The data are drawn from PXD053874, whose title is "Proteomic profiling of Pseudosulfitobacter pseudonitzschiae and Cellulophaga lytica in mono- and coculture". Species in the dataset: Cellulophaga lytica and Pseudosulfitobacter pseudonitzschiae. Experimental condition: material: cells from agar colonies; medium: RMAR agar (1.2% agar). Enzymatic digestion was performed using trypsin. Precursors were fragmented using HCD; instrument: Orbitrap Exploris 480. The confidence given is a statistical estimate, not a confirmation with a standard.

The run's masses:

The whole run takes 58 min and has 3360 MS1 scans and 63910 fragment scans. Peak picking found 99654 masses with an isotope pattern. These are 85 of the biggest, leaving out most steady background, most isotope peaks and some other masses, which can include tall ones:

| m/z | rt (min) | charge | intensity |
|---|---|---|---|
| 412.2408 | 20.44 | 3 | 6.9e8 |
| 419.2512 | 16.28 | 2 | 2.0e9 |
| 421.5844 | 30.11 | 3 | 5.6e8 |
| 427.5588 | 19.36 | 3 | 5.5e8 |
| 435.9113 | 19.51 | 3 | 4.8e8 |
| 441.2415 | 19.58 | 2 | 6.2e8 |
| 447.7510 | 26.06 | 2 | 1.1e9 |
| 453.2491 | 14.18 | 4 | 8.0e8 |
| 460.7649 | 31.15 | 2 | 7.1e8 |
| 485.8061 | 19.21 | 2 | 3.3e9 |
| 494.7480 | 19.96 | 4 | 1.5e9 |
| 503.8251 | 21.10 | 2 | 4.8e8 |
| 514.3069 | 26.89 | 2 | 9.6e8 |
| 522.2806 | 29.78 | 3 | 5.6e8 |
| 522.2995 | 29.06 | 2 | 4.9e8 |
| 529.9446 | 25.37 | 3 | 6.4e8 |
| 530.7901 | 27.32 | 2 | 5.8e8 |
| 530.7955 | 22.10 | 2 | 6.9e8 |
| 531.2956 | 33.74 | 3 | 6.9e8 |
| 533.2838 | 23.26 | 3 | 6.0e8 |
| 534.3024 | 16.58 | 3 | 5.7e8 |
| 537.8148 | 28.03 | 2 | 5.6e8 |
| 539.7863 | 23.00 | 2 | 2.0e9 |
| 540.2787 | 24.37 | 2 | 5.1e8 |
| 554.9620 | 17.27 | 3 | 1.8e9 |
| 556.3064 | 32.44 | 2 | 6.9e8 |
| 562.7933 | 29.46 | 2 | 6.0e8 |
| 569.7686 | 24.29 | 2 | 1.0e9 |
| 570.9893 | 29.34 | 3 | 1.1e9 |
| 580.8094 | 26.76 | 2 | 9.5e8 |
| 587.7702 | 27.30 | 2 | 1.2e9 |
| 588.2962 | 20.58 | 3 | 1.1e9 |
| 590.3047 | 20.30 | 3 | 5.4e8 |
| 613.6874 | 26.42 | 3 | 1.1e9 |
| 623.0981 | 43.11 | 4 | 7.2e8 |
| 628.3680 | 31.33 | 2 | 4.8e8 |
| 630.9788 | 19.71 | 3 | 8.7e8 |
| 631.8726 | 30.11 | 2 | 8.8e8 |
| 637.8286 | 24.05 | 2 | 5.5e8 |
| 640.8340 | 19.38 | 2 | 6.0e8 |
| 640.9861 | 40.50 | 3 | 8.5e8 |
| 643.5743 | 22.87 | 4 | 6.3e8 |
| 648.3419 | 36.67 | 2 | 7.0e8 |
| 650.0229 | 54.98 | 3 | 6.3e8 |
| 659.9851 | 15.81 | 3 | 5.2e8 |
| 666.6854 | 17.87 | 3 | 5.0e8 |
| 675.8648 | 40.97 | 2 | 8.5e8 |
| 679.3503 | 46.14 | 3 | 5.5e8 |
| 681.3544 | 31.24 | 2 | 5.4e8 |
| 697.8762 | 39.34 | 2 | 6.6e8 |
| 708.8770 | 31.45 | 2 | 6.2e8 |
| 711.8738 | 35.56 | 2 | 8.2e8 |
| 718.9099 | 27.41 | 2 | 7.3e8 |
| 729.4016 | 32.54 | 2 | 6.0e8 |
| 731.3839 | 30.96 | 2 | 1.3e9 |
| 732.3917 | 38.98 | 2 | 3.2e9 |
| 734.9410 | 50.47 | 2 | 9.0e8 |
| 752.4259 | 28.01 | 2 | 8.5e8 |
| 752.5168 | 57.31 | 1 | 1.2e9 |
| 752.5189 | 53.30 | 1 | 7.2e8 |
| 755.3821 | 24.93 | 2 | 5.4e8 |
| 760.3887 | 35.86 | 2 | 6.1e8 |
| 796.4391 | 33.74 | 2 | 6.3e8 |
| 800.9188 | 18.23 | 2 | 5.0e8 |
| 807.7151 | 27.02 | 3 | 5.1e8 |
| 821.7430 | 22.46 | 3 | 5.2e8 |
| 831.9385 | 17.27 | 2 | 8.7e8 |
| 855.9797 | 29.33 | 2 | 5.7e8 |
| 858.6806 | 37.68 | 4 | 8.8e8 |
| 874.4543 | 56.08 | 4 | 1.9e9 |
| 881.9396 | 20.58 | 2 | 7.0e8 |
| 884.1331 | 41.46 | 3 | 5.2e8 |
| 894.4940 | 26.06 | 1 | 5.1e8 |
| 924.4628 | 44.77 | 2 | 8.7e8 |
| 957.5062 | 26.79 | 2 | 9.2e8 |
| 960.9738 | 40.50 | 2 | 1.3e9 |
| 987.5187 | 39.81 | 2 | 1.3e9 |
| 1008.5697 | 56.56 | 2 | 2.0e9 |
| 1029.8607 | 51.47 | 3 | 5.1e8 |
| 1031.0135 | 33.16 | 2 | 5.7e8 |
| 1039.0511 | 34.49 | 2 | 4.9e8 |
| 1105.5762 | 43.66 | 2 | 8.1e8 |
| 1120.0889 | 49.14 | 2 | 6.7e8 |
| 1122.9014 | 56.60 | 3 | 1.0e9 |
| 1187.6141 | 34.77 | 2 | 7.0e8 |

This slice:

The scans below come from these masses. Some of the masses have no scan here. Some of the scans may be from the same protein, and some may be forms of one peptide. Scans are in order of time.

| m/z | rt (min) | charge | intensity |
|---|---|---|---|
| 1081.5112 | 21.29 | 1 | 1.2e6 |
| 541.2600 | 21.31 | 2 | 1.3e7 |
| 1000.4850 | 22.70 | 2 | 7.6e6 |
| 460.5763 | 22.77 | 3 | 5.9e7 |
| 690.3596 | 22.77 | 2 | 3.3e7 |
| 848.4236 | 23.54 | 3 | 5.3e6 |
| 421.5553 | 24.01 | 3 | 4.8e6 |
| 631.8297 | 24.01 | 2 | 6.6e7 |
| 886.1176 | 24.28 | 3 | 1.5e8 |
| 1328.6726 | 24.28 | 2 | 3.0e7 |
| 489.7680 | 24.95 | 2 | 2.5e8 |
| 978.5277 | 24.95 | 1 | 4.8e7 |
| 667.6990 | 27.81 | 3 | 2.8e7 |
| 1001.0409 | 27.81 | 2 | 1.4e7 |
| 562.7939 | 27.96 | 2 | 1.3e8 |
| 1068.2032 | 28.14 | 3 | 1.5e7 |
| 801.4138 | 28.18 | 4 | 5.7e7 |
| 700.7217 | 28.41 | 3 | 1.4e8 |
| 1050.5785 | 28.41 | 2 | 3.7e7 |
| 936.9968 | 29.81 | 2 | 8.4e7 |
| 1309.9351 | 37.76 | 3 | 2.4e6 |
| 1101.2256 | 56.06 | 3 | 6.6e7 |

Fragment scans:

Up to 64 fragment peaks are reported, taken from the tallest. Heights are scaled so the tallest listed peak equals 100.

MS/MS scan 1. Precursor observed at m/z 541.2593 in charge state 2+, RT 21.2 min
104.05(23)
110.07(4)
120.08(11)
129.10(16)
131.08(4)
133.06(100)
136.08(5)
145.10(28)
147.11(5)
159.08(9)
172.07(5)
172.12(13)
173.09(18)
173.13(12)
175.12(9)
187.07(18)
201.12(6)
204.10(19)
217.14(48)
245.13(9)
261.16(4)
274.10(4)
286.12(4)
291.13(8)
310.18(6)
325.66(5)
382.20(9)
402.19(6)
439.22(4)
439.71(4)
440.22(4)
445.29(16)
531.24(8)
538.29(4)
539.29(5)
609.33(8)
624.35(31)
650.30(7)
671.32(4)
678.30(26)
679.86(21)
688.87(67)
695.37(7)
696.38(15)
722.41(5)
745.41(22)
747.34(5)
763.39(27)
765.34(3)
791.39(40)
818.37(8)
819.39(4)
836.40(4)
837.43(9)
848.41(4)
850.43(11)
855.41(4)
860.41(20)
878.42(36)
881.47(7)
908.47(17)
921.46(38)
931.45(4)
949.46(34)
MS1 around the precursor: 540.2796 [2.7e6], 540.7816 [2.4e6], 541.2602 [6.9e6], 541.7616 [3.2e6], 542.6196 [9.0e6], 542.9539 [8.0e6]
Assignments: 104.05 (immonium M), 120.08 (immonium F), 133.06 (y1), 187.07 (y2-NH3), 204.10 (y2), 274.10 (y3-NH3), 291.13 (y3), 402.19 (b3), 439.71 (b7++), 440.22 (b7++ M+1), 531.24 (b4), 678.30 (b5), 763.39 (a6), 791.39 (b6), 819.39 (y7-NH3), 850.43 (a7), 860.41 (b7-H2O), 878.42 (b7), 921.46 (a8), 931.45 (b8-H2O), 949.46 (b8)
Peptide: MNREFLSAN (99%)
From: Ferredoxin (Celly_1408, F0RHX1)

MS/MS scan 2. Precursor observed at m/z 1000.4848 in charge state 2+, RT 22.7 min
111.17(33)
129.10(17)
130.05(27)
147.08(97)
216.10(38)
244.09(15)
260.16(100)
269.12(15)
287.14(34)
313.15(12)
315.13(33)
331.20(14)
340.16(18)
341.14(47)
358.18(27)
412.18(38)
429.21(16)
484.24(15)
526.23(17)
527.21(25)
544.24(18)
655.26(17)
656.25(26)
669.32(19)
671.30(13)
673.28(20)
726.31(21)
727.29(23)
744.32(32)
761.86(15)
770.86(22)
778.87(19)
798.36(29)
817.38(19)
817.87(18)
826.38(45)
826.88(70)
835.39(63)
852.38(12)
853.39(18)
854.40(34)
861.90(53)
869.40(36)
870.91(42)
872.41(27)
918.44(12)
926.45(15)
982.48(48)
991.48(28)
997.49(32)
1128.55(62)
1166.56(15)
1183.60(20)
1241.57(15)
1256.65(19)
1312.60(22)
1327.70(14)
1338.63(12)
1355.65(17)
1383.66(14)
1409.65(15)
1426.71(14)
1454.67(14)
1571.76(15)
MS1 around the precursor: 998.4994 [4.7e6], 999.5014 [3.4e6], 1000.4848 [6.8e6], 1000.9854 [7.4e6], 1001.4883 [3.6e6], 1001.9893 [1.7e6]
Assignments: none made
Peptide: no peptide assigned

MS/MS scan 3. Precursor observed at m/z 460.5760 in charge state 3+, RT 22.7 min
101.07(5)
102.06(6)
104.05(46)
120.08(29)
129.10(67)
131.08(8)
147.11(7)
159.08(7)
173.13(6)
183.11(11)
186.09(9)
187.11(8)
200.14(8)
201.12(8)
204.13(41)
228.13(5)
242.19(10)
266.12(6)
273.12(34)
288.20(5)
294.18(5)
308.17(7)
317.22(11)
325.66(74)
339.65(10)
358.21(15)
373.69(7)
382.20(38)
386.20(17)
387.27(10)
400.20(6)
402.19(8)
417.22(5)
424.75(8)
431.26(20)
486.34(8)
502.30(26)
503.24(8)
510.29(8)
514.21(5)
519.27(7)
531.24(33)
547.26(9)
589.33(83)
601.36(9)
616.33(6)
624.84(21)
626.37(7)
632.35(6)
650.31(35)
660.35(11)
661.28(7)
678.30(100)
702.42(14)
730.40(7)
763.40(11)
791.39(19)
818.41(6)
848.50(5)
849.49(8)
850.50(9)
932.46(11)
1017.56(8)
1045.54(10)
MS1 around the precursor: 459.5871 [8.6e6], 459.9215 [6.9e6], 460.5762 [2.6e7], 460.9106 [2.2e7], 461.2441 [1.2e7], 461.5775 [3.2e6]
Against scan 1, the neutral mass is about 298.20 Da heavier. The peaks in common include scan 1's b3, b4, b5 and b6. Shifted by that mass: scan 1's y1 to 431.26 (y4 here), y2 to 502.30 (y5 here), y3 to 589.33 (y6 here).
Assignments: 102.06 (immonium E), 104.05 (immonium M), 120.08 (immonium F), 131.08 (int. SA-CO), 159.08 (int. SA), 173.13 (int. LS-CO), 183.11 (int. LS-H2O), 186.09 (int. AN), 187.11 (y2-NH3), 200.14 (int. NI-CO), 201.12 (int. LS), 204.13 (y2), 228.13 (int. NI), 242.19 (int. IK), 266.12 (b4++), 273.12 (int. SAN), 317.22 (y3), 339.65 (b5++), 386.20 (int. LSAN), 400.20 (int. NRE), 402.19 (b3), 431.26 (y4), 502.30 (y5), 503.24 (a4), 514.21 (b4-NH3), 531.24 (b4), 547.26 (int. NREF), 589.33 (y6), 616.33 (y11-NH3++), 624.84 (y11++), 650.31 (a5), 661.28 (b5-NH3), 678.30 (b5), 702.42 (y7), 763.40 (a6), 791.39 (b6), 849.49 (y8)
Peptide: MNREFLSANIKG (99%)
From: Ferredoxin (Celly_1408, F0RHX1)

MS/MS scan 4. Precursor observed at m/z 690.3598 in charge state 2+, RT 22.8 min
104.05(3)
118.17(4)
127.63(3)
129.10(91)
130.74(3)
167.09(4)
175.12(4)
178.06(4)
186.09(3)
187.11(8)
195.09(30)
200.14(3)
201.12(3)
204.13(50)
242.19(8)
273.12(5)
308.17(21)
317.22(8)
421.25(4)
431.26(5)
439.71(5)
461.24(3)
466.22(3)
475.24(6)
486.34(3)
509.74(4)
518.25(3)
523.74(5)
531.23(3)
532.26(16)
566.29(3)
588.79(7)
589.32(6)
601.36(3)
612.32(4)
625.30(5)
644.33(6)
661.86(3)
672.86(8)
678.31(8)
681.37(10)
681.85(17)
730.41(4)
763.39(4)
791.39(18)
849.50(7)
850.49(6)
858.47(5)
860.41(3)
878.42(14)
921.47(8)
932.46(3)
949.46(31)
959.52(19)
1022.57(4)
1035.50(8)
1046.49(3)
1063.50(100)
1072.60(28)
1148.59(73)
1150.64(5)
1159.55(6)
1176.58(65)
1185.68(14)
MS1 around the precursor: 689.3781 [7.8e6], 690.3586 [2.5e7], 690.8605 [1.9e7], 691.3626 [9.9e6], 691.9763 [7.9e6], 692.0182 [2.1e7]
The same neutral mass as scan 3, in a different charge state and at about the same time. Recurring here: that scan's b4, b5, b6, y2, y3, y4 and y6.
Assignments: 104.05 (immonium M), 186.09 (int. AN), 187.11 (y2-NH3), 201.12 (int. LS), 204.13 (y2), 242.19 (int. IK), 273.12 (int. SAN), 317.22 (y3), 431.26 (y4), 439.71 (b7++), 466.22 (b8-H2O++), 475.24 (b8++), 523.74 (b9-NH3++), 531.23 (b4), 532.26 (b9++), 588.79 (b10++), 589.32 (y6), 644.33 (b11-NH3++), 678.31 (b5), 681.85 (prec-NH3++), 763.39 (a6), 791.39 (b6), 860.41 (b7-H2O), 878.42 (b7), 949.46 (b8), 1035.50 (a9), 1046.49 (b9-NH3), 1063.50 (b9), 1148.59 (a10), 1159.55 (b10-NH3), 1176.58 (b10)
Peptide: MNREFLSANIKG (99%)
From: Ferredoxin (Celly_1408, F0RHX1)
Likely interfering peptide: GHILTQEDVVIR, charge 2, m/z 690.39; its peaks: 175.12 (y1), 195.09 (b2), 308.17 (b3), 421.25 (b4), 486.34 (y4), 730.41 (y6), 858.47 (y7), 959.52 (y8), 1072.60 (y9), 1185.68 (y10)

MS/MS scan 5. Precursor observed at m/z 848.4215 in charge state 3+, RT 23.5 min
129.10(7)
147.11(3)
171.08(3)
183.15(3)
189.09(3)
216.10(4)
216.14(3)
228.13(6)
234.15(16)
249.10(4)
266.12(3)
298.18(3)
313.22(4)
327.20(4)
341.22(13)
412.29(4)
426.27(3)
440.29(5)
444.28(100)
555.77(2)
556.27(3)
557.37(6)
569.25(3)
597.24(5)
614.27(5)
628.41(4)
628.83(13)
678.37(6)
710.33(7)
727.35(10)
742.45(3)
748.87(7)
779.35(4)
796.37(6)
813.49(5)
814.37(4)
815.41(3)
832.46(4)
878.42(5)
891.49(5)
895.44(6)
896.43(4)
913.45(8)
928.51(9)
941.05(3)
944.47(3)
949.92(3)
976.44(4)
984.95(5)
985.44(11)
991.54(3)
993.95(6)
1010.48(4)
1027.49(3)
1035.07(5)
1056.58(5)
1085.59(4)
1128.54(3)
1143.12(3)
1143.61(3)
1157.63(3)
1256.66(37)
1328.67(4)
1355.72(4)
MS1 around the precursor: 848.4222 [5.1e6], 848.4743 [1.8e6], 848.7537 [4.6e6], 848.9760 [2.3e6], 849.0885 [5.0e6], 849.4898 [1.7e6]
Assignments: 129.10 (y1-H2O), 147.11 (y1), 171.08 (int. TS-H2O), 189.09 (int. TS), 216.10 (int. NT), 216.14 (y2-H2O), 234.15 (y2), 249.10 (b2-NH3), 266.12 (b2), 298.18 (int. PIS), 426.27 (y4-H2O), 444.28 (y4), 555.77 (b11-H2O++), 556.27 (b11-NH3++), 557.37 (y5), 597.24 (b6-NH3), 614.27 (b6), 628.41 (y6), 710.33 (b7-NH3), 727.35 (b7), 742.45 (y7), 796.37 (b8-H2O), 813.49 (y8), 895.44 (b9-H2O), 896.43 (b9-NH3), 913.45 (b9), 928.51 (y9), 949.92 (b19-NH3++), 984.95 (b20-H2O++), 985.44 (b20-NH3++), 993.95 (b20++), 1010.48 (b10-NH3), 1027.49 (b10), 1056.58 (y10), 1128.54 (b11), 1157.63 (y11), 1328.67 (y13)
Peptide: QHAGGYISVNTSGNTQDANAIPISK (99%)
From: Ferredoxin (Celly_1408, F0RHX1)

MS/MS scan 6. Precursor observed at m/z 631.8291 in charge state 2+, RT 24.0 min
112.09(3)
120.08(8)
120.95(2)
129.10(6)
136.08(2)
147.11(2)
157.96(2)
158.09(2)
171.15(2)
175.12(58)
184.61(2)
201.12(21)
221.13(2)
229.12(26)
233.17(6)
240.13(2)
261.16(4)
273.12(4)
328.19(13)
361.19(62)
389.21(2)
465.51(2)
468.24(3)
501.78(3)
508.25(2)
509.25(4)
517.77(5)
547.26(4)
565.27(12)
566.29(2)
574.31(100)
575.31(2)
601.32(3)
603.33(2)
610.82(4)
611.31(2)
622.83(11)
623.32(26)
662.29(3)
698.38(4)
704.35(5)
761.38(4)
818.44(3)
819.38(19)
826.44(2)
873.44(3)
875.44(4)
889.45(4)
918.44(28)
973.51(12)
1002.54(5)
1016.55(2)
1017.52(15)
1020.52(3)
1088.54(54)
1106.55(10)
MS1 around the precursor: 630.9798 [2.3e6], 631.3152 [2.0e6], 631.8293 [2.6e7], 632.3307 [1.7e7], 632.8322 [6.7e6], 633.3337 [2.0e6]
Assignments: 112.09 (immonium R-NH3), 120.08 (immonium F), 158.09 (y1-NH3), 175.12 (y1), 201.12 (a2), 229.12 (b2), 273.12 (y2-NH3), 328.19 (b3), 361.19 (y6++), 468.24 (y8++), 508.25 (y4), 509.25 (y9-NH3++), 517.77 (y9++), 547.26 (y5-H2O), 565.27 (y5), 574.31 (y10++), 622.83 (prec-H2O++), 623.32 (prec-NH3++), 698.38 (b6), 704.35 (y6-NH3), 819.38 (y7-NH3), 826.44 (b8), 918.44 (y8-NH3), 973.51 (b9), 1017.52 (y9-NH3), 1088.54 (b10)
Peptide: DLVVDRGAFDR (99%)
From: Ferredoxin (Celly_1408, F0RHX1)

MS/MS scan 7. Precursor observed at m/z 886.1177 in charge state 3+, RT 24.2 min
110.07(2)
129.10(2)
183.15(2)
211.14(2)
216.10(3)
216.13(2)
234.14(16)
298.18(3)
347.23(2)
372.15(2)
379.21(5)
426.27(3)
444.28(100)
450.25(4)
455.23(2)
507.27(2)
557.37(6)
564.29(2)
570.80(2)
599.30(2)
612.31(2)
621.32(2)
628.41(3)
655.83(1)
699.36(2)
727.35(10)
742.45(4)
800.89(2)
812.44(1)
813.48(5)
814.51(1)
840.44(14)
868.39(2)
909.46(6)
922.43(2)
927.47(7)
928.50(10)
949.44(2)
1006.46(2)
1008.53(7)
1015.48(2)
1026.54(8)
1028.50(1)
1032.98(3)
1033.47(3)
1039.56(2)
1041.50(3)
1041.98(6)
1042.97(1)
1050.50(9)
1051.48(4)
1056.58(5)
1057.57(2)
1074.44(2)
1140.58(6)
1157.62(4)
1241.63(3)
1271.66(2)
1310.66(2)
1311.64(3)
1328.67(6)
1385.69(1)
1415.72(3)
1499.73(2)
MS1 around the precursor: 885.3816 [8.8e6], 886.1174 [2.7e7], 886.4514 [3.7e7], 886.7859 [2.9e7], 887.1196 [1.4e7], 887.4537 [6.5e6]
Against scan 5, this peptide measures about 113.09 Da heavier. Shared peaks include scan 5's y4, y5, y6, y7, y8, y9, y10 and y11. Shifted by that mass: that scan's b2 to 379.21 (b3 here), b6 to 727.35 (b7 here), b7 to 840.44 (b8 here), b9 to 1026.54 (b10 here), b10 to 1140.58 (b11 here).
Assignments: 110.07 (immonium H), 129.10 (y1-H2O), 183.15 (int. IP-CO), 211.14 (int. IP), 216.10 (int. NT), 216.13 (y2-H2O), 234.14 (y2), 298.18 (int. PIS), 347.23 (y3), 372.15 (int. DANA), 379.21 (b3), 426.27 (y4-H2O), 444.28 (y4), 450.25 (b4), 455.23 (b9-H2O++), 507.27 (b5), 557.37 (y5), 564.29 (b6), 570.80 (b11++), 612.31 (b12-H2O++), 621.32 (b12++), 628.41 (y6), 655.83 (b13-H2O++), 699.36 (y14-H2O++), 727.35 (b7), 742.45 (y7), 800.89 (b16++), 812.44 (a8), 813.48 (y8), 840.44 (b8), 909.46 (b9-H2O), 922.43 (b18++), 927.47 (b9), 928.50 (y9), 949.44 (b19-NH3++), 1006.46 (b20-NH3++), 1008.53 (b10-H2O), 1026.54 (b10), 1041.98 (b21-NH3++), 1050.50 (b21++), 1056.58 (y10), 1140.58 (b11), 1157.62 (y11), 1241.63 (b12), 1271.66 (y12), 1311.64 (b13-NH3), 1328.67 (b13), 1385.69 (b14), 1415.72 (y14), 1499.73 (b15)
Peptide: IQHAGGYISVNTSGNTQDANAIPISK (99%)
From: Ferredoxin (Celly_1408, F0RHX1)

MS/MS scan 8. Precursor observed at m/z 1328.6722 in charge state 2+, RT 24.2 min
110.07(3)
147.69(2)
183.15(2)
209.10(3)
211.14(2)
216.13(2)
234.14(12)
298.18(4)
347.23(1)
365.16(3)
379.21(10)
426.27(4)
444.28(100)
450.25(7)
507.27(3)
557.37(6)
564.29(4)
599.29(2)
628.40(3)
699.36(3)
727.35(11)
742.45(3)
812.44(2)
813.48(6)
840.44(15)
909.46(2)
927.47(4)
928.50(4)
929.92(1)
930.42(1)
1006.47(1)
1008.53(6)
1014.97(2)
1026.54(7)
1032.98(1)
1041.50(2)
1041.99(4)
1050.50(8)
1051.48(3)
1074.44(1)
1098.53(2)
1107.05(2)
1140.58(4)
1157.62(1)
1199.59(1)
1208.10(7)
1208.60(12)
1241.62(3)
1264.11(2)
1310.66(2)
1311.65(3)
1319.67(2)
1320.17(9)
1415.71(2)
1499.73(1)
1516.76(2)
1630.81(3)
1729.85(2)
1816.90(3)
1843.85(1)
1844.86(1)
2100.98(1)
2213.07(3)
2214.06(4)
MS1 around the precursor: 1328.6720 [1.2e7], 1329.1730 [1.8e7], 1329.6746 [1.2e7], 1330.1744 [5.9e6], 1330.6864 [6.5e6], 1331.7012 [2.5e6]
Same neutral mass as scan 7, in a different charge state and at about the same time. Recurring here: that scan's y3, y4, y5, y6, y7, y8, y11 and y14.
Assignments: 110.07 (immonium H), 183.15 (int. IP-CO), 209.10 (int. HA), 211.14 (int. IP), 216.13 (y2-H2O), 234.14 (y2), 298.18 (int. PIS), 347.23 (y3), 379.21 (b3), 426.27 (y4-H2O), 444.28 (y4), 450.25 (b4), 507.27 (b5), 557.37 (y5), 564.29 (b6), 628.40 (y6), 699.36 (y14-H2O++), 727.35 (b7), 742.45 (y7), 812.44 (a8), 813.48 (y8), 840.44 (b8), 909.46 (b9-H2O), 927.47 (b9), 1006.47 (b20-NH3++), 1008.53 (b10-H2O), 1014.97 (b20++), 1026.54 (b10), 1041.99 (b21-NH3++), 1050.50 (b21++), 1098.53 (b22-NH3++), 1140.58 (b11), 1157.62 (y11), 1199.59 (y24-NH3++), 1208.10 (y24++), 1208.60 (y24++ M+1), 1241.62 (b12), 1319.67 (prec-H2O++), 1320.17 (prec-NH3++), 1415.71 (y14), 1499.73 (b15), 1516.76 (y15), 1630.81 (y16), 1816.90 (y18), 1843.85 (b18), 1844.86 (b18 M+1), 2213.07 (b22), 2214.06 (b22 M+1)
Peptide: IQHAGGYISVNTSGNTQDANAIPISK (99%)
From: Ferredoxin (Celly_1408, F0RHX1)

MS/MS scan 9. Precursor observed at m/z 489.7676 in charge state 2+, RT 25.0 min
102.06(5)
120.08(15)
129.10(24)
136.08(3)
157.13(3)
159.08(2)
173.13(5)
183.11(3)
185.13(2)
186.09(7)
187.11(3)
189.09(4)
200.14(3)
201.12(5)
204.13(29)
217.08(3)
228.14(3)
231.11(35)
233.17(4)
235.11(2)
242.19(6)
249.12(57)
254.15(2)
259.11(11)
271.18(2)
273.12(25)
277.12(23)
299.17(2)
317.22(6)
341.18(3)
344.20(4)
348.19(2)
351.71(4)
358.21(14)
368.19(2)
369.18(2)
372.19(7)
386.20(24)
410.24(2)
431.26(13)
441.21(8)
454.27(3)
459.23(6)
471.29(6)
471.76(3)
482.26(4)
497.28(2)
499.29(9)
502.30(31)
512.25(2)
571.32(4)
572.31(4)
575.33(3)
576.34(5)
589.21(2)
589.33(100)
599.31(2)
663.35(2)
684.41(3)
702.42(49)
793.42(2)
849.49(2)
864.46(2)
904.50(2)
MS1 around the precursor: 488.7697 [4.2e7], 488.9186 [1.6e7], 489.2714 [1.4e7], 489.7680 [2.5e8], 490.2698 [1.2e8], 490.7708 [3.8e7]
Compared with scan 4, the neutral mass is about 401.18 Da lighter. Shared peaks include scan 4's y2, y3, y4 and y6. Shifted by that mass: that scan's b5 to 277.12 (b2 here).
Assignments: 102.06 (a1), 120.08 (immonium F), 159.08 (int. SA), 173.13 (int. LS-CO), 183.11 (int. LS-H2O), 186.09 (int. AN), 187.11 (y2-NH3), 200.14 (int. NI-CO), 201.12 (int. LS), 204.13 (y2), 228.14 (int. NI), 242.19 (int. IK), 249.12 (a2), 259.11 (b2-H2O), 273.12 (int. SAN), 277.12 (b2), 299.17 (int. ANI), 317.22 (y3), 348.19 (int. FLS), 351.71 (y7++), 372.19 (b3-H2O), 386.20 (int. LSAN), 431.26 (y4), 459.23 (b4-H2O), 502.30 (y5), 571.32 (y6-H2O), 572.31 (y6-NH3), 589.33 (y6), 684.41 (y7-H2O), 702.42 (y7), 849.49 (y8)
Peptide: EFLSANIKG (99%)
From: Ferredoxin (Celly_1408, F0RHX1)

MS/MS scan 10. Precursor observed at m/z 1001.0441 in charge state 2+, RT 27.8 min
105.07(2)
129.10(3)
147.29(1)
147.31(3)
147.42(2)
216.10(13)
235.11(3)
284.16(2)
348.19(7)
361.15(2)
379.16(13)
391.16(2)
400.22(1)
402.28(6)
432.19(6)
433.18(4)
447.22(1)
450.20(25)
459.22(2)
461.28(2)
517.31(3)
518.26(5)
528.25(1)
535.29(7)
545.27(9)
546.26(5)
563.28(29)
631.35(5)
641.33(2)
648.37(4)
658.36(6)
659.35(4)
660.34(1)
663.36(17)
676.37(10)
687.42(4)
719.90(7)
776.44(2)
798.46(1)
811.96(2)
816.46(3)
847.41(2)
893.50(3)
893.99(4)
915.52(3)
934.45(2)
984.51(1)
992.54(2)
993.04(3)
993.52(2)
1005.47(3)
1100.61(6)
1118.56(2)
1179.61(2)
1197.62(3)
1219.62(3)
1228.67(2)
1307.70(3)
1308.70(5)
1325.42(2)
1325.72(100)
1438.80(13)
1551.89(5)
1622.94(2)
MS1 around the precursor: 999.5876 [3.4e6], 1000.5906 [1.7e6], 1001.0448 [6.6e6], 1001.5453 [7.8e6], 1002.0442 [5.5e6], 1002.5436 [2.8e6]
Assignments: 129.10 (y1-H2O), 216.10 (b2), 235.11 (int. YA), 348.19 (int. YAL), 361.15 (b3-H2O), 379.16 (b3), 402.28 (y3), 432.19 (b4-H2O), 433.18 (b4-NH3), 450.20 (b4), 461.28 (int. YALL), 517.31 (y4), 535.29 (a5), 545.27 (b5-H2O), 563.28 (b5), 648.37 (a6), 658.36 (b6-H2O), 663.36 (y12++), 676.37 (b6), 687.42 (y6), 719.90 (y13++), 776.44 (y14++), 811.96 (y15++), 816.46 (y7), 893.50 (y16++), 915.52 (y8), 992.54 (prec-NH3++), 993.04 (prec-NH3++ M+1), 1100.61 (y10), 1228.67 (y11), 1307.70 (y12-H2O), 1308.70 (y12-NH3), 1325.72 (y12), 1438.80 (y13), 1551.89 (y14), 1622.94 (y15)
Peptide: SQYALLPQGQVEAVDRVK (99%)
From: Ferredoxin (Celly_1408, F0RHX1)

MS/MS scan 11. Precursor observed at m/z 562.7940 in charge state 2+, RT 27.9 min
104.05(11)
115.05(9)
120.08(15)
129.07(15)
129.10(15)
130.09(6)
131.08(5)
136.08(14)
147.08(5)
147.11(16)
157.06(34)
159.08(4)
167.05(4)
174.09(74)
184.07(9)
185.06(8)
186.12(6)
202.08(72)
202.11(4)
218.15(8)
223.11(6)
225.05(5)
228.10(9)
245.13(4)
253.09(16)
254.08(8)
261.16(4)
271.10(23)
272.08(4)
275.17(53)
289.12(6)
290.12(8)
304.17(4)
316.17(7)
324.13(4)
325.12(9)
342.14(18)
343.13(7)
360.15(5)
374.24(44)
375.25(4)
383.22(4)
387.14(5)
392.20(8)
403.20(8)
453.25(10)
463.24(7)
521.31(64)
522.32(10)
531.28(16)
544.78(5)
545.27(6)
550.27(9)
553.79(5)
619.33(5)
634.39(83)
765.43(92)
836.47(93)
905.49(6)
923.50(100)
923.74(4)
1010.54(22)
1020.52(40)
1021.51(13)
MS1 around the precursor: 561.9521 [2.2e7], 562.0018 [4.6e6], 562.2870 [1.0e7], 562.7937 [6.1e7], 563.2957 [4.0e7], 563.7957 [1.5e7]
Assignments: 104.05 (immonium M), 120.08 (immonium F), 129.07 (int. GA), 129.10 (y1-H2O), 130.09 (y1-NH3), 131.08 (int. SA-CO), 147.11 (y1), 159.08 (int. SA), 174.09 (a2), 184.07 (b2-H2O), 185.06 (b2-NH3), 202.08 (b2), 218.15 (y2), 245.13 (int. ML), 261.16 (y5++), 271.10 (b3-H2O), 272.08 (b3-NH3), 275.17 (y3), 289.12 (b3), 290.12 (int. SAM), 304.17 (int. FVG), 316.17 (int. AML), 342.14 (b4-H2O), 343.13 (b4-NH3), 360.15 (b4), 374.24 (y4), 383.22 (y7++), 392.20 (int. MLF), 403.20 (int. SAML), 453.25 (y9-H2O++), 463.24 (int. AMLF), 521.31 (y5), 553.79 (prec-H2O++), 634.39 (y6), 765.43 (y7), 836.47 (y8), 905.49 (y9-H2O), 923.50 (y9), 1010.54 (y10)
Peptide: NSSAMLFVGAK (99%)
From: Ferredoxin (Celly_1408, F0RHX1)

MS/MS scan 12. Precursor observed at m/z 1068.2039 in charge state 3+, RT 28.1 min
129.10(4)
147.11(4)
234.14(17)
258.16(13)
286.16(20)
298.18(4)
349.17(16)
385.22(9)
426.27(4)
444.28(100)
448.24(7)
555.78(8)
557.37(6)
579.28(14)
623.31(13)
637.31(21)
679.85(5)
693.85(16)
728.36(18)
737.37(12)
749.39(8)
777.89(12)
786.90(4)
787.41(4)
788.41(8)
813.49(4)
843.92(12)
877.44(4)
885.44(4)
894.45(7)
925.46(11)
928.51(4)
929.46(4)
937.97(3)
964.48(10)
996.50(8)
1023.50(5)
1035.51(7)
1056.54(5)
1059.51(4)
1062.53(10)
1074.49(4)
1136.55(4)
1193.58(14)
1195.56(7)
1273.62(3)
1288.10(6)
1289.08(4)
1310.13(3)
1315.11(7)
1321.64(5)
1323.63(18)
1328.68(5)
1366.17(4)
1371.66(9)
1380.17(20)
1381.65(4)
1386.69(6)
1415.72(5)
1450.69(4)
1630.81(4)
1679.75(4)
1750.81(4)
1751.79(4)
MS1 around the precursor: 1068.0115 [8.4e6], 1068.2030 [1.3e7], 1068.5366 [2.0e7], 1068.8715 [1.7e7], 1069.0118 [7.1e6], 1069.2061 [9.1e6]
Against scan 7, this peptide measures about 546.26 Da heavier. Recurring here: scan 7's y2, y4, y5, y8, y9 and y14. Moved by the same mass, divided by the ion's charge: that scan's b3 to 925.46 (b8 here), b4 to 996.50 (b9 here), b7 to 1273.62 (b12 here), b8 to 1386.69 (b13 here), b11++ to 843.92 (b16++ here).
Assignments: 129.10 (y1-H2O), 147.11 (y1), 234.14 (y2), 298.18 (int. PIS), 426.27 (y4-H2O), 444.28 (y4), 555.78 (b11++), 557.37 (y5), 637.31 (b12++), 693.85 (b13++), 728.36 (b14-H2O++), 737.37 (b14++), 777.89 (b15-H2O++), 786.90 (b15++), 787.41 (b15++ M+1), 788.41 (b7), 813.49 (y8), 843.92 (b16++), 885.44 (b17-H2O++), 894.45 (b17++), 925.46 (b8), 928.51 (y9), 937.97 (b18++), 996.50 (b9), 1023.50 (b20++), 1035.51 (b10-H2O), 1062.53 (prec-NH3+++), 1195.56 (b23++), 1273.62 (b12), 1288.10 (b25++), 1315.11 (b26-NH3++), 1323.63 (b26++), 1328.68 (y13), 1371.66 (b27-NH3++), 1380.17 (b27++), 1386.69 (b13), 1415.72 (y14), 1630.81 (y16)
Peptide: GAFDRIQHAGGYISVNTSGNTQDANAIPISK (99%)
From: Ferredoxin (Celly_1408, F0RHX1)
Likely interfering peptide: WVVANDEQGTASQGIMVSDK, charge 2, m/z 1068.01; its peaks: 286.16 (b2), 349.17 (y3), 385.22 (b3), 448.24 (y4), 579.28 (y5), 749.39 (y7), 964.48 (y9), 1193.58 (y12), 1321.64 (y13), 1450.69 (y14), 1679.75 (y16)

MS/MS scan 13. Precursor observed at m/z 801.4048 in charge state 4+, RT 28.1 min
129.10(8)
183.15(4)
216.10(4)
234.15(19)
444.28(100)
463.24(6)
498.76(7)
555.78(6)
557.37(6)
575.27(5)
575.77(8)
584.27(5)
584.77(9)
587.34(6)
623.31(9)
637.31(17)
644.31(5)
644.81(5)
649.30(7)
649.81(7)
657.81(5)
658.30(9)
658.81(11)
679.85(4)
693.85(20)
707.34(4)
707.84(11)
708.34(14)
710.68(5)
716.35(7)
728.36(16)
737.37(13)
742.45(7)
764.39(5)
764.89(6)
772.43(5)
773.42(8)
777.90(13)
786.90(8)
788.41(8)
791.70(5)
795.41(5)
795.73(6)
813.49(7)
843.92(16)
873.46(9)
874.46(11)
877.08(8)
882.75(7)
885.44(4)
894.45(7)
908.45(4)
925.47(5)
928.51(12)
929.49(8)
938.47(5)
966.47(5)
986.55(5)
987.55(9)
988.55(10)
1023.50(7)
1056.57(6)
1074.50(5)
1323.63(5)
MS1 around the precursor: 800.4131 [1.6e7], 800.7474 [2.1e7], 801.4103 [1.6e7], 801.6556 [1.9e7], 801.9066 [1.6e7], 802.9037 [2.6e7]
Same neutral mass as scan 12, in a different charge state and at about the same time. Shared peaks include scan 12's b17++, b20++, b26++, y2, y4, y5, y8 and y9.
Assignments: 129.10 (y1-H2O), 216.10 (int. NT), 234.15 (y2), 444.28 (y4), 463.24 (b8++), 498.76 (b9++), 555.78 (b11++), 557.37 (y5), 637.31 (b12++), 693.85 (b13++), 716.35 (b21+++), 728.36 (b14-H2O++), 737.37 (b14++), 742.45 (y7), 777.90 (b15-H2O++), 786.90 (b15++), 788.41 (b7), 813.49 (y8), 843.92 (b16++), 882.75 (b26+++), 885.44 (b17-H2O++), 894.45 (b17++), 925.47 (b8), 928.51 (y9), 966.47 (b19++), 1023.50 (b20++), 1056.57 (y10), 1323.63 (b26++)
Peptide: GAFDRIQHAGGYISVNTSGNTQDANAIPISK (99%)
From: Ferredoxin (Celly_1408, F0RHX1)

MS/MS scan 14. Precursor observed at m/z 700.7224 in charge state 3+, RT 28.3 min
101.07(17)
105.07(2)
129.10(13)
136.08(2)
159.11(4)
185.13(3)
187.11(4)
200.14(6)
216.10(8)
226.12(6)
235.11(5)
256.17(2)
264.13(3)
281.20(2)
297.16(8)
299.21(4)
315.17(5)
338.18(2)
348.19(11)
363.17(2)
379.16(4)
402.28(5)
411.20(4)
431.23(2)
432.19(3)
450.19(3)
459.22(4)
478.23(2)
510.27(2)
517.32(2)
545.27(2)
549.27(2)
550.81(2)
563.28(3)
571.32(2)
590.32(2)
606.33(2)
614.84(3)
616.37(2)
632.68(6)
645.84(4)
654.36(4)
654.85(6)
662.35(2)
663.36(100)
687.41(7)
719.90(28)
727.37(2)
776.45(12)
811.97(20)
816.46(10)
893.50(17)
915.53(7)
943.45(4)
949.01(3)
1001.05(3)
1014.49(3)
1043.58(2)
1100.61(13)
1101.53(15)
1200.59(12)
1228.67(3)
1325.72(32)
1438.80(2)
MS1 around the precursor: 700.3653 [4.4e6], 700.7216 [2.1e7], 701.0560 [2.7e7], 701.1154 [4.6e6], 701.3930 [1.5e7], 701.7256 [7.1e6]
Relative to scan 10, the neutral mass is about 99.07 Da heavier. Recurring here: that scan's y11, y12, y12++, y13, y13++, y14++, y15++ and y16++. Shifted by that mass: that scan's b2 to 315.17 (b3 here), b3 to 478.23 (b4 here), b4 to 549.27 (b5 here), b5 to 662.35 (b6 here).
Assignments: 101.07 (immonium Q), 129.10 (y1-H2O), 136.08 (immonium Y), 159.11 (a2), 185.13 (int. AL), 187.11 (b2), 216.10 (int. SQ), 226.12 (int. PQ), 235.11 (int. YA), 297.16 (b3-H2O), 315.17 (b3), 348.19 (int. YAL), 363.17 (int. QYA), 379.16 (int. SQY), 402.28 (y3), 411.20 (int. PQGQ), 478.23 (b4), 510.27 (int. PQGQV), 517.32 (y4), 549.27 (b5), 550.81 (y10++), 606.33 (y11-NH3++), 614.84 (y11++), 616.37 (y5), 654.36 (y12-H2O++), 654.85 (y12-NH3++), 662.35 (b6), 663.36 (y12++), 687.41 (y6), 719.90 (y13++), 776.45 (y14++), 811.97 (y15++), 816.46 (y7), 893.50 (y16++), 915.53 (y8), 949.01 (y17-NH3++), 1001.05 (y18++), 1043.58 (y9), 1100.61 (y10), 1228.67 (y11), 1325.72 (y12), 1438.80 (y13)
Peptide: VSQYALLPQGQVEAVDRVK (99%)
From: Ferredoxin (Celly_1408, F0RHX1)

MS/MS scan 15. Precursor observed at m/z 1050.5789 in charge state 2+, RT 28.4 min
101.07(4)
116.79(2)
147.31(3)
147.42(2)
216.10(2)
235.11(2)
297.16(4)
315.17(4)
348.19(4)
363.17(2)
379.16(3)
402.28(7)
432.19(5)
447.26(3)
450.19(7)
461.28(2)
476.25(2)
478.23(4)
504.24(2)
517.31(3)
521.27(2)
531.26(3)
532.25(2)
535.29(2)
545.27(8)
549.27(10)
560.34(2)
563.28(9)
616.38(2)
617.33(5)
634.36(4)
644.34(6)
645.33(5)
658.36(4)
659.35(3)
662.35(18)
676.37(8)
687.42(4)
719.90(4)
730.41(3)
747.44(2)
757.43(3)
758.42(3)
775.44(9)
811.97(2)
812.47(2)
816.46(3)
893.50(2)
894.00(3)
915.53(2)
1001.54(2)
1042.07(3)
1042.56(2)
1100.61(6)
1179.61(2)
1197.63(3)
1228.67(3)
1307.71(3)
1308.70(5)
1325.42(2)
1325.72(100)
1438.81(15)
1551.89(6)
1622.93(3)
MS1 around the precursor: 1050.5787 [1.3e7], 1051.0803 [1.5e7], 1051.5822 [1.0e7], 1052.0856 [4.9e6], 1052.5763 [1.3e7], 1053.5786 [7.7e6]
The same neutral mass as scan 14, in a different charge state and at about the same time. Shared peaks include scan 14's y8, y10, y11, y12, y13, y13++, y15++ and y16++.
Assignments: 101.07 (immonium Q), 216.10 (int. SQ), 235.11 (int. YA), 297.16 (b3-H2O), 315.17 (b3), 348.19 (int. YAL), 363.17 (int. QYA), 379.16 (int. SQY), 402.28 (y3), 461.28 (int. YALL), 476.25 (int. QYAL), 478.23 (b4), 517.31 (y4), 521.27 (a5), 531.26 (b5-H2O), 549.27 (b5), 616.38 (y5), 634.36 (a6), 644.34 (b6-H2O), 662.35 (b6), 687.42 (y6), 719.90 (y13++), 747.44 (a7), 757.43 (b7-H2O), 775.44 (b7), 811.97 (y15++), 812.47 (y15++ M+1), 816.46 (y7), 893.50 (y16++), 894.00 (y16++ M+1), 915.53 (y8), 1042.07 (prec-NH3++), 1100.61 (y10), 1228.67 (y11), 1307.71 (y12-H2O), 1308.70 (y12-NH3), 1325.72 (y12), 1438.81 (y13), 1551.89 (y14), 1622.93 (y15)
Peptide: VSQYALLPQGQVEAVDRVK (99%)
From: Ferredoxin (Celly_1408, F0RHX1)

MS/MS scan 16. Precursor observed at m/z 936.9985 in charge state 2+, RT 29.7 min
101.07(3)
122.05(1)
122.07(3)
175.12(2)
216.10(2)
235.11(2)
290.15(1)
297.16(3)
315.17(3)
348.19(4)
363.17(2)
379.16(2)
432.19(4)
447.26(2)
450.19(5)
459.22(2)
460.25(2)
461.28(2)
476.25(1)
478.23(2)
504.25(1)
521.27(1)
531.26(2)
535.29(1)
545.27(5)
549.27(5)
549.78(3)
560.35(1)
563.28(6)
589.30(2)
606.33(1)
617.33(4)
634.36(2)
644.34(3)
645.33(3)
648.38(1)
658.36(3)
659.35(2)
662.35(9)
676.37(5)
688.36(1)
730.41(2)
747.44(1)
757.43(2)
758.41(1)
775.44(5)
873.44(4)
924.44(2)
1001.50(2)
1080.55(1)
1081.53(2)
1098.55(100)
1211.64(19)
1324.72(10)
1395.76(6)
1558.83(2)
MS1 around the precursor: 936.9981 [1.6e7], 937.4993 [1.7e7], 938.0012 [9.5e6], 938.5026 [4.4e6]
Compared with scan 15, this peptide measures about 227.16 Da lighter. The peaks in common include scan 15's b3, b4, b5, b6 and b7. Shifted by that mass: that scan's y3 to 175.12 (y1 here), y4 to 290.15 (y2 here), y6 to 460.25 (y4 here), y7 to 589.30 (y5 here), y8 to 688.36 (y6 here).
Assignments: 101.07 (immonium Q), 175.12 (y1), 216.10 (int. SQ), 235.11 (int. YA), 290.15 (y2), 297.16 (b3-H2O), 315.17 (b3), 348.19 (int. YAL), 363.17 (int. QYA), 379.16 (int. SQY), 460.25 (y4), 461.28 (int. YALL), 476.25 (int. QYAL), 478.23 (b4), 521.27 (a5), 531.26 (b5-H2O), 549.27 (b5), 549.78 (y10++), 589.30 (y5), 606.33 (y11++), 634.36 (a6), 644.34 (b6-H2O), 645.33 (b6-NH3), 662.35 (b6), 688.36 (y6), 747.44 (a7), 757.43 (b7-H2O), 758.41 (b7-NH3), 775.44 (b7), 873.44 (y8), 1001.50 (y9), 1080.55 (y10-H2O), 1081.53 (y10-NH3), 1098.55 (y10), 1211.64 (y11), 1324.72 (y12), 1395.76 (y13), 1558.83 (y14)
Peptide: VSQYALLPQGQVEAVDR (99%)
From: Ferredoxin (Celly_1408, F0RHX1)

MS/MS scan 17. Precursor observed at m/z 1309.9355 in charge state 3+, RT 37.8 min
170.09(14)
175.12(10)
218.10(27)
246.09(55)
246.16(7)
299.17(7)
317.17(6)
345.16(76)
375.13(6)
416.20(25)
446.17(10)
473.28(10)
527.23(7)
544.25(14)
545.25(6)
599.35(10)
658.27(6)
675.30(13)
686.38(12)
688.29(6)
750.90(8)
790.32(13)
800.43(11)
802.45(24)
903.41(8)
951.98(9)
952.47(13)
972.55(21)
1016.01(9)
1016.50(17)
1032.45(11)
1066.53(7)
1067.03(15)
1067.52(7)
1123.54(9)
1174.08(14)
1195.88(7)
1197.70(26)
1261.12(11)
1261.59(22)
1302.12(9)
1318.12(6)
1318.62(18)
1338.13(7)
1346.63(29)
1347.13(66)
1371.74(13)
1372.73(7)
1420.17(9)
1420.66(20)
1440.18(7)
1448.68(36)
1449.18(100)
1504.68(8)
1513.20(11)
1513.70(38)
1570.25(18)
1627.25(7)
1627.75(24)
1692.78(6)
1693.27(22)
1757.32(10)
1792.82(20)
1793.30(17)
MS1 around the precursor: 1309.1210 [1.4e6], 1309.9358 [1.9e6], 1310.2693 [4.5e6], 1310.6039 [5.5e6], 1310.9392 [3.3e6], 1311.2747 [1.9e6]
Assignments: 175.12 (y1), 218.10 (a2), 246.09 (b2), 246.16 (y2), 299.17 (int. VAQ), 317.17 (a3), 345.16 (b3), 375.13 (int. QMD), 416.20 (b4), 446.17 (int. AQMD), 473.28 (y4), 527.23 (b5-NH3), 544.25 (b5), 599.35 (y11++), 658.27 (b6-NH3), 675.30 (b6), 686.38 (y12++), 750.90 (y13++), 790.32 (b7), 800.43 (y14++), 802.45 (y7), 903.41 (b8), 951.98 (y16++), 972.55 (y9), 1016.01 (y18++), 1016.50 (y18++ M+1), 1032.45 (b9), 1066.53 (y19++), 1067.03 (y19++ M+1), 1123.54 (y20++), 1174.08 (y21++), 1197.70 (y11), 1318.12 (y23++), 1318.62 (y23++ M+1), 1338.13 (y24-NH3++), 1346.63 (y24++), 1347.13 (y24++ M+1), 1371.74 (y12), 1420.17 (y25++), 1420.66 (y25++ M+1), 1448.68 (y26++), 1449.18 (y26++ M+1), 1504.68 (y27-NH3++), 1513.20 (y27++), 1513.70 (y27++ M+1), 1627.25 (y29++), 1627.75 (y29++ M+1), 1692.78 (y30++), 1693.27 (y30++ M+1)
Peptide: NMVAQMDLEGFGNC[+71.0371]TNTGAC[+71.0371]EVEC[+71.0371]PKGISLENIAR (90%)
From: Ferredoxin (Celly_1408, F0RHX1)

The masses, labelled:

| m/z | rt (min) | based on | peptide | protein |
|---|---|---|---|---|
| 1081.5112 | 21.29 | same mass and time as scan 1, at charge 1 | MNREFLSAN | Ferredoxin (F0RHX1) |
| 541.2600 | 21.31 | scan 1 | MNREFLSAN | Ferredoxin (F0RHX1) |
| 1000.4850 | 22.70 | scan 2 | unknown | - |
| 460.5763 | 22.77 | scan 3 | MNREFLSANIKG | Ferredoxin (F0RHX1) |
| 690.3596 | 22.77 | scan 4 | MNREFLSANIKG | Ferredoxin (F0RHX1) |
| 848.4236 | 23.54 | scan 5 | QHAGGYISVNTSGNTQDANAIPISK | Ferredoxin (F0RHX1) |
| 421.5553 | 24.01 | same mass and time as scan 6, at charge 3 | DLVVDRGAFDR | Ferredoxin (F0RHX1) |
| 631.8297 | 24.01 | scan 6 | DLVVDRGAFDR | Ferredoxin (F0RHX1) |
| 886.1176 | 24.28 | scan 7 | IQHAGGYISVNTSGNTQDANAIPISK | Ferredoxin (F0RHX1) |
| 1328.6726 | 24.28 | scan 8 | IQHAGGYISVNTSGNTQDANAIPISK | Ferredoxin (F0RHX1) |
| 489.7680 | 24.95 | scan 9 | EFLSANIKG | Ferredoxin (F0RHX1) |
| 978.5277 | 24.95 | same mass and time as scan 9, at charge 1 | EFLSANIKG | Ferredoxin (F0RHX1) |
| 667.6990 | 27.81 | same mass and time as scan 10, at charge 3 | SQYALLPQGQVEAVDRVK | Ferredoxin (F0RHX1) |
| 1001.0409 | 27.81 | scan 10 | SQYALLPQGQVEAVDRVK | Ferredoxin (F0RHX1) |
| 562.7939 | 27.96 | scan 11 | NSSAMLFVGAK | Ferredoxin (F0RHX1) |
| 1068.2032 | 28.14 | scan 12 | GAFDRIQHAGGYISVNTSGNTQDANAIPISK | Ferredoxin (F0RHX1) |
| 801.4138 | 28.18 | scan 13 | GAFDRIQHAGGYISVNTSGNTQDANAIPISK | Ferredoxin (F0RHX1) |
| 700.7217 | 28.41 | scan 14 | VSQYALLPQGQVEAVDRVK | Ferredoxin (F0RHX1) |
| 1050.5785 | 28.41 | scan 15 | VSQYALLPQGQVEAVDRVK | Ferredoxin (F0RHX1) |
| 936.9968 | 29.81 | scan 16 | VSQYALLPQGQVEAVDR | Ferredoxin (F0RHX1) |
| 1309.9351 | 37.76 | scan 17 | NMVAQMDLEGFGNC[+71.0371]TNTGAC[+71.0371]EVEC[+71.0371]PKGISLENIAR | Ferredoxin (F0RHX1) |
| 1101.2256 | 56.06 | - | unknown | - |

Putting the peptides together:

- Scans 1, 3, 4, 5, 6, 7, 8, 9, 10, 11, 12, 13, 14, 15, 16 and 17: 12 peptides of Ferredoxin (Celly_1408, F0RHX1). These scans cover residues 112-148 and 172-248 of its 248 residues.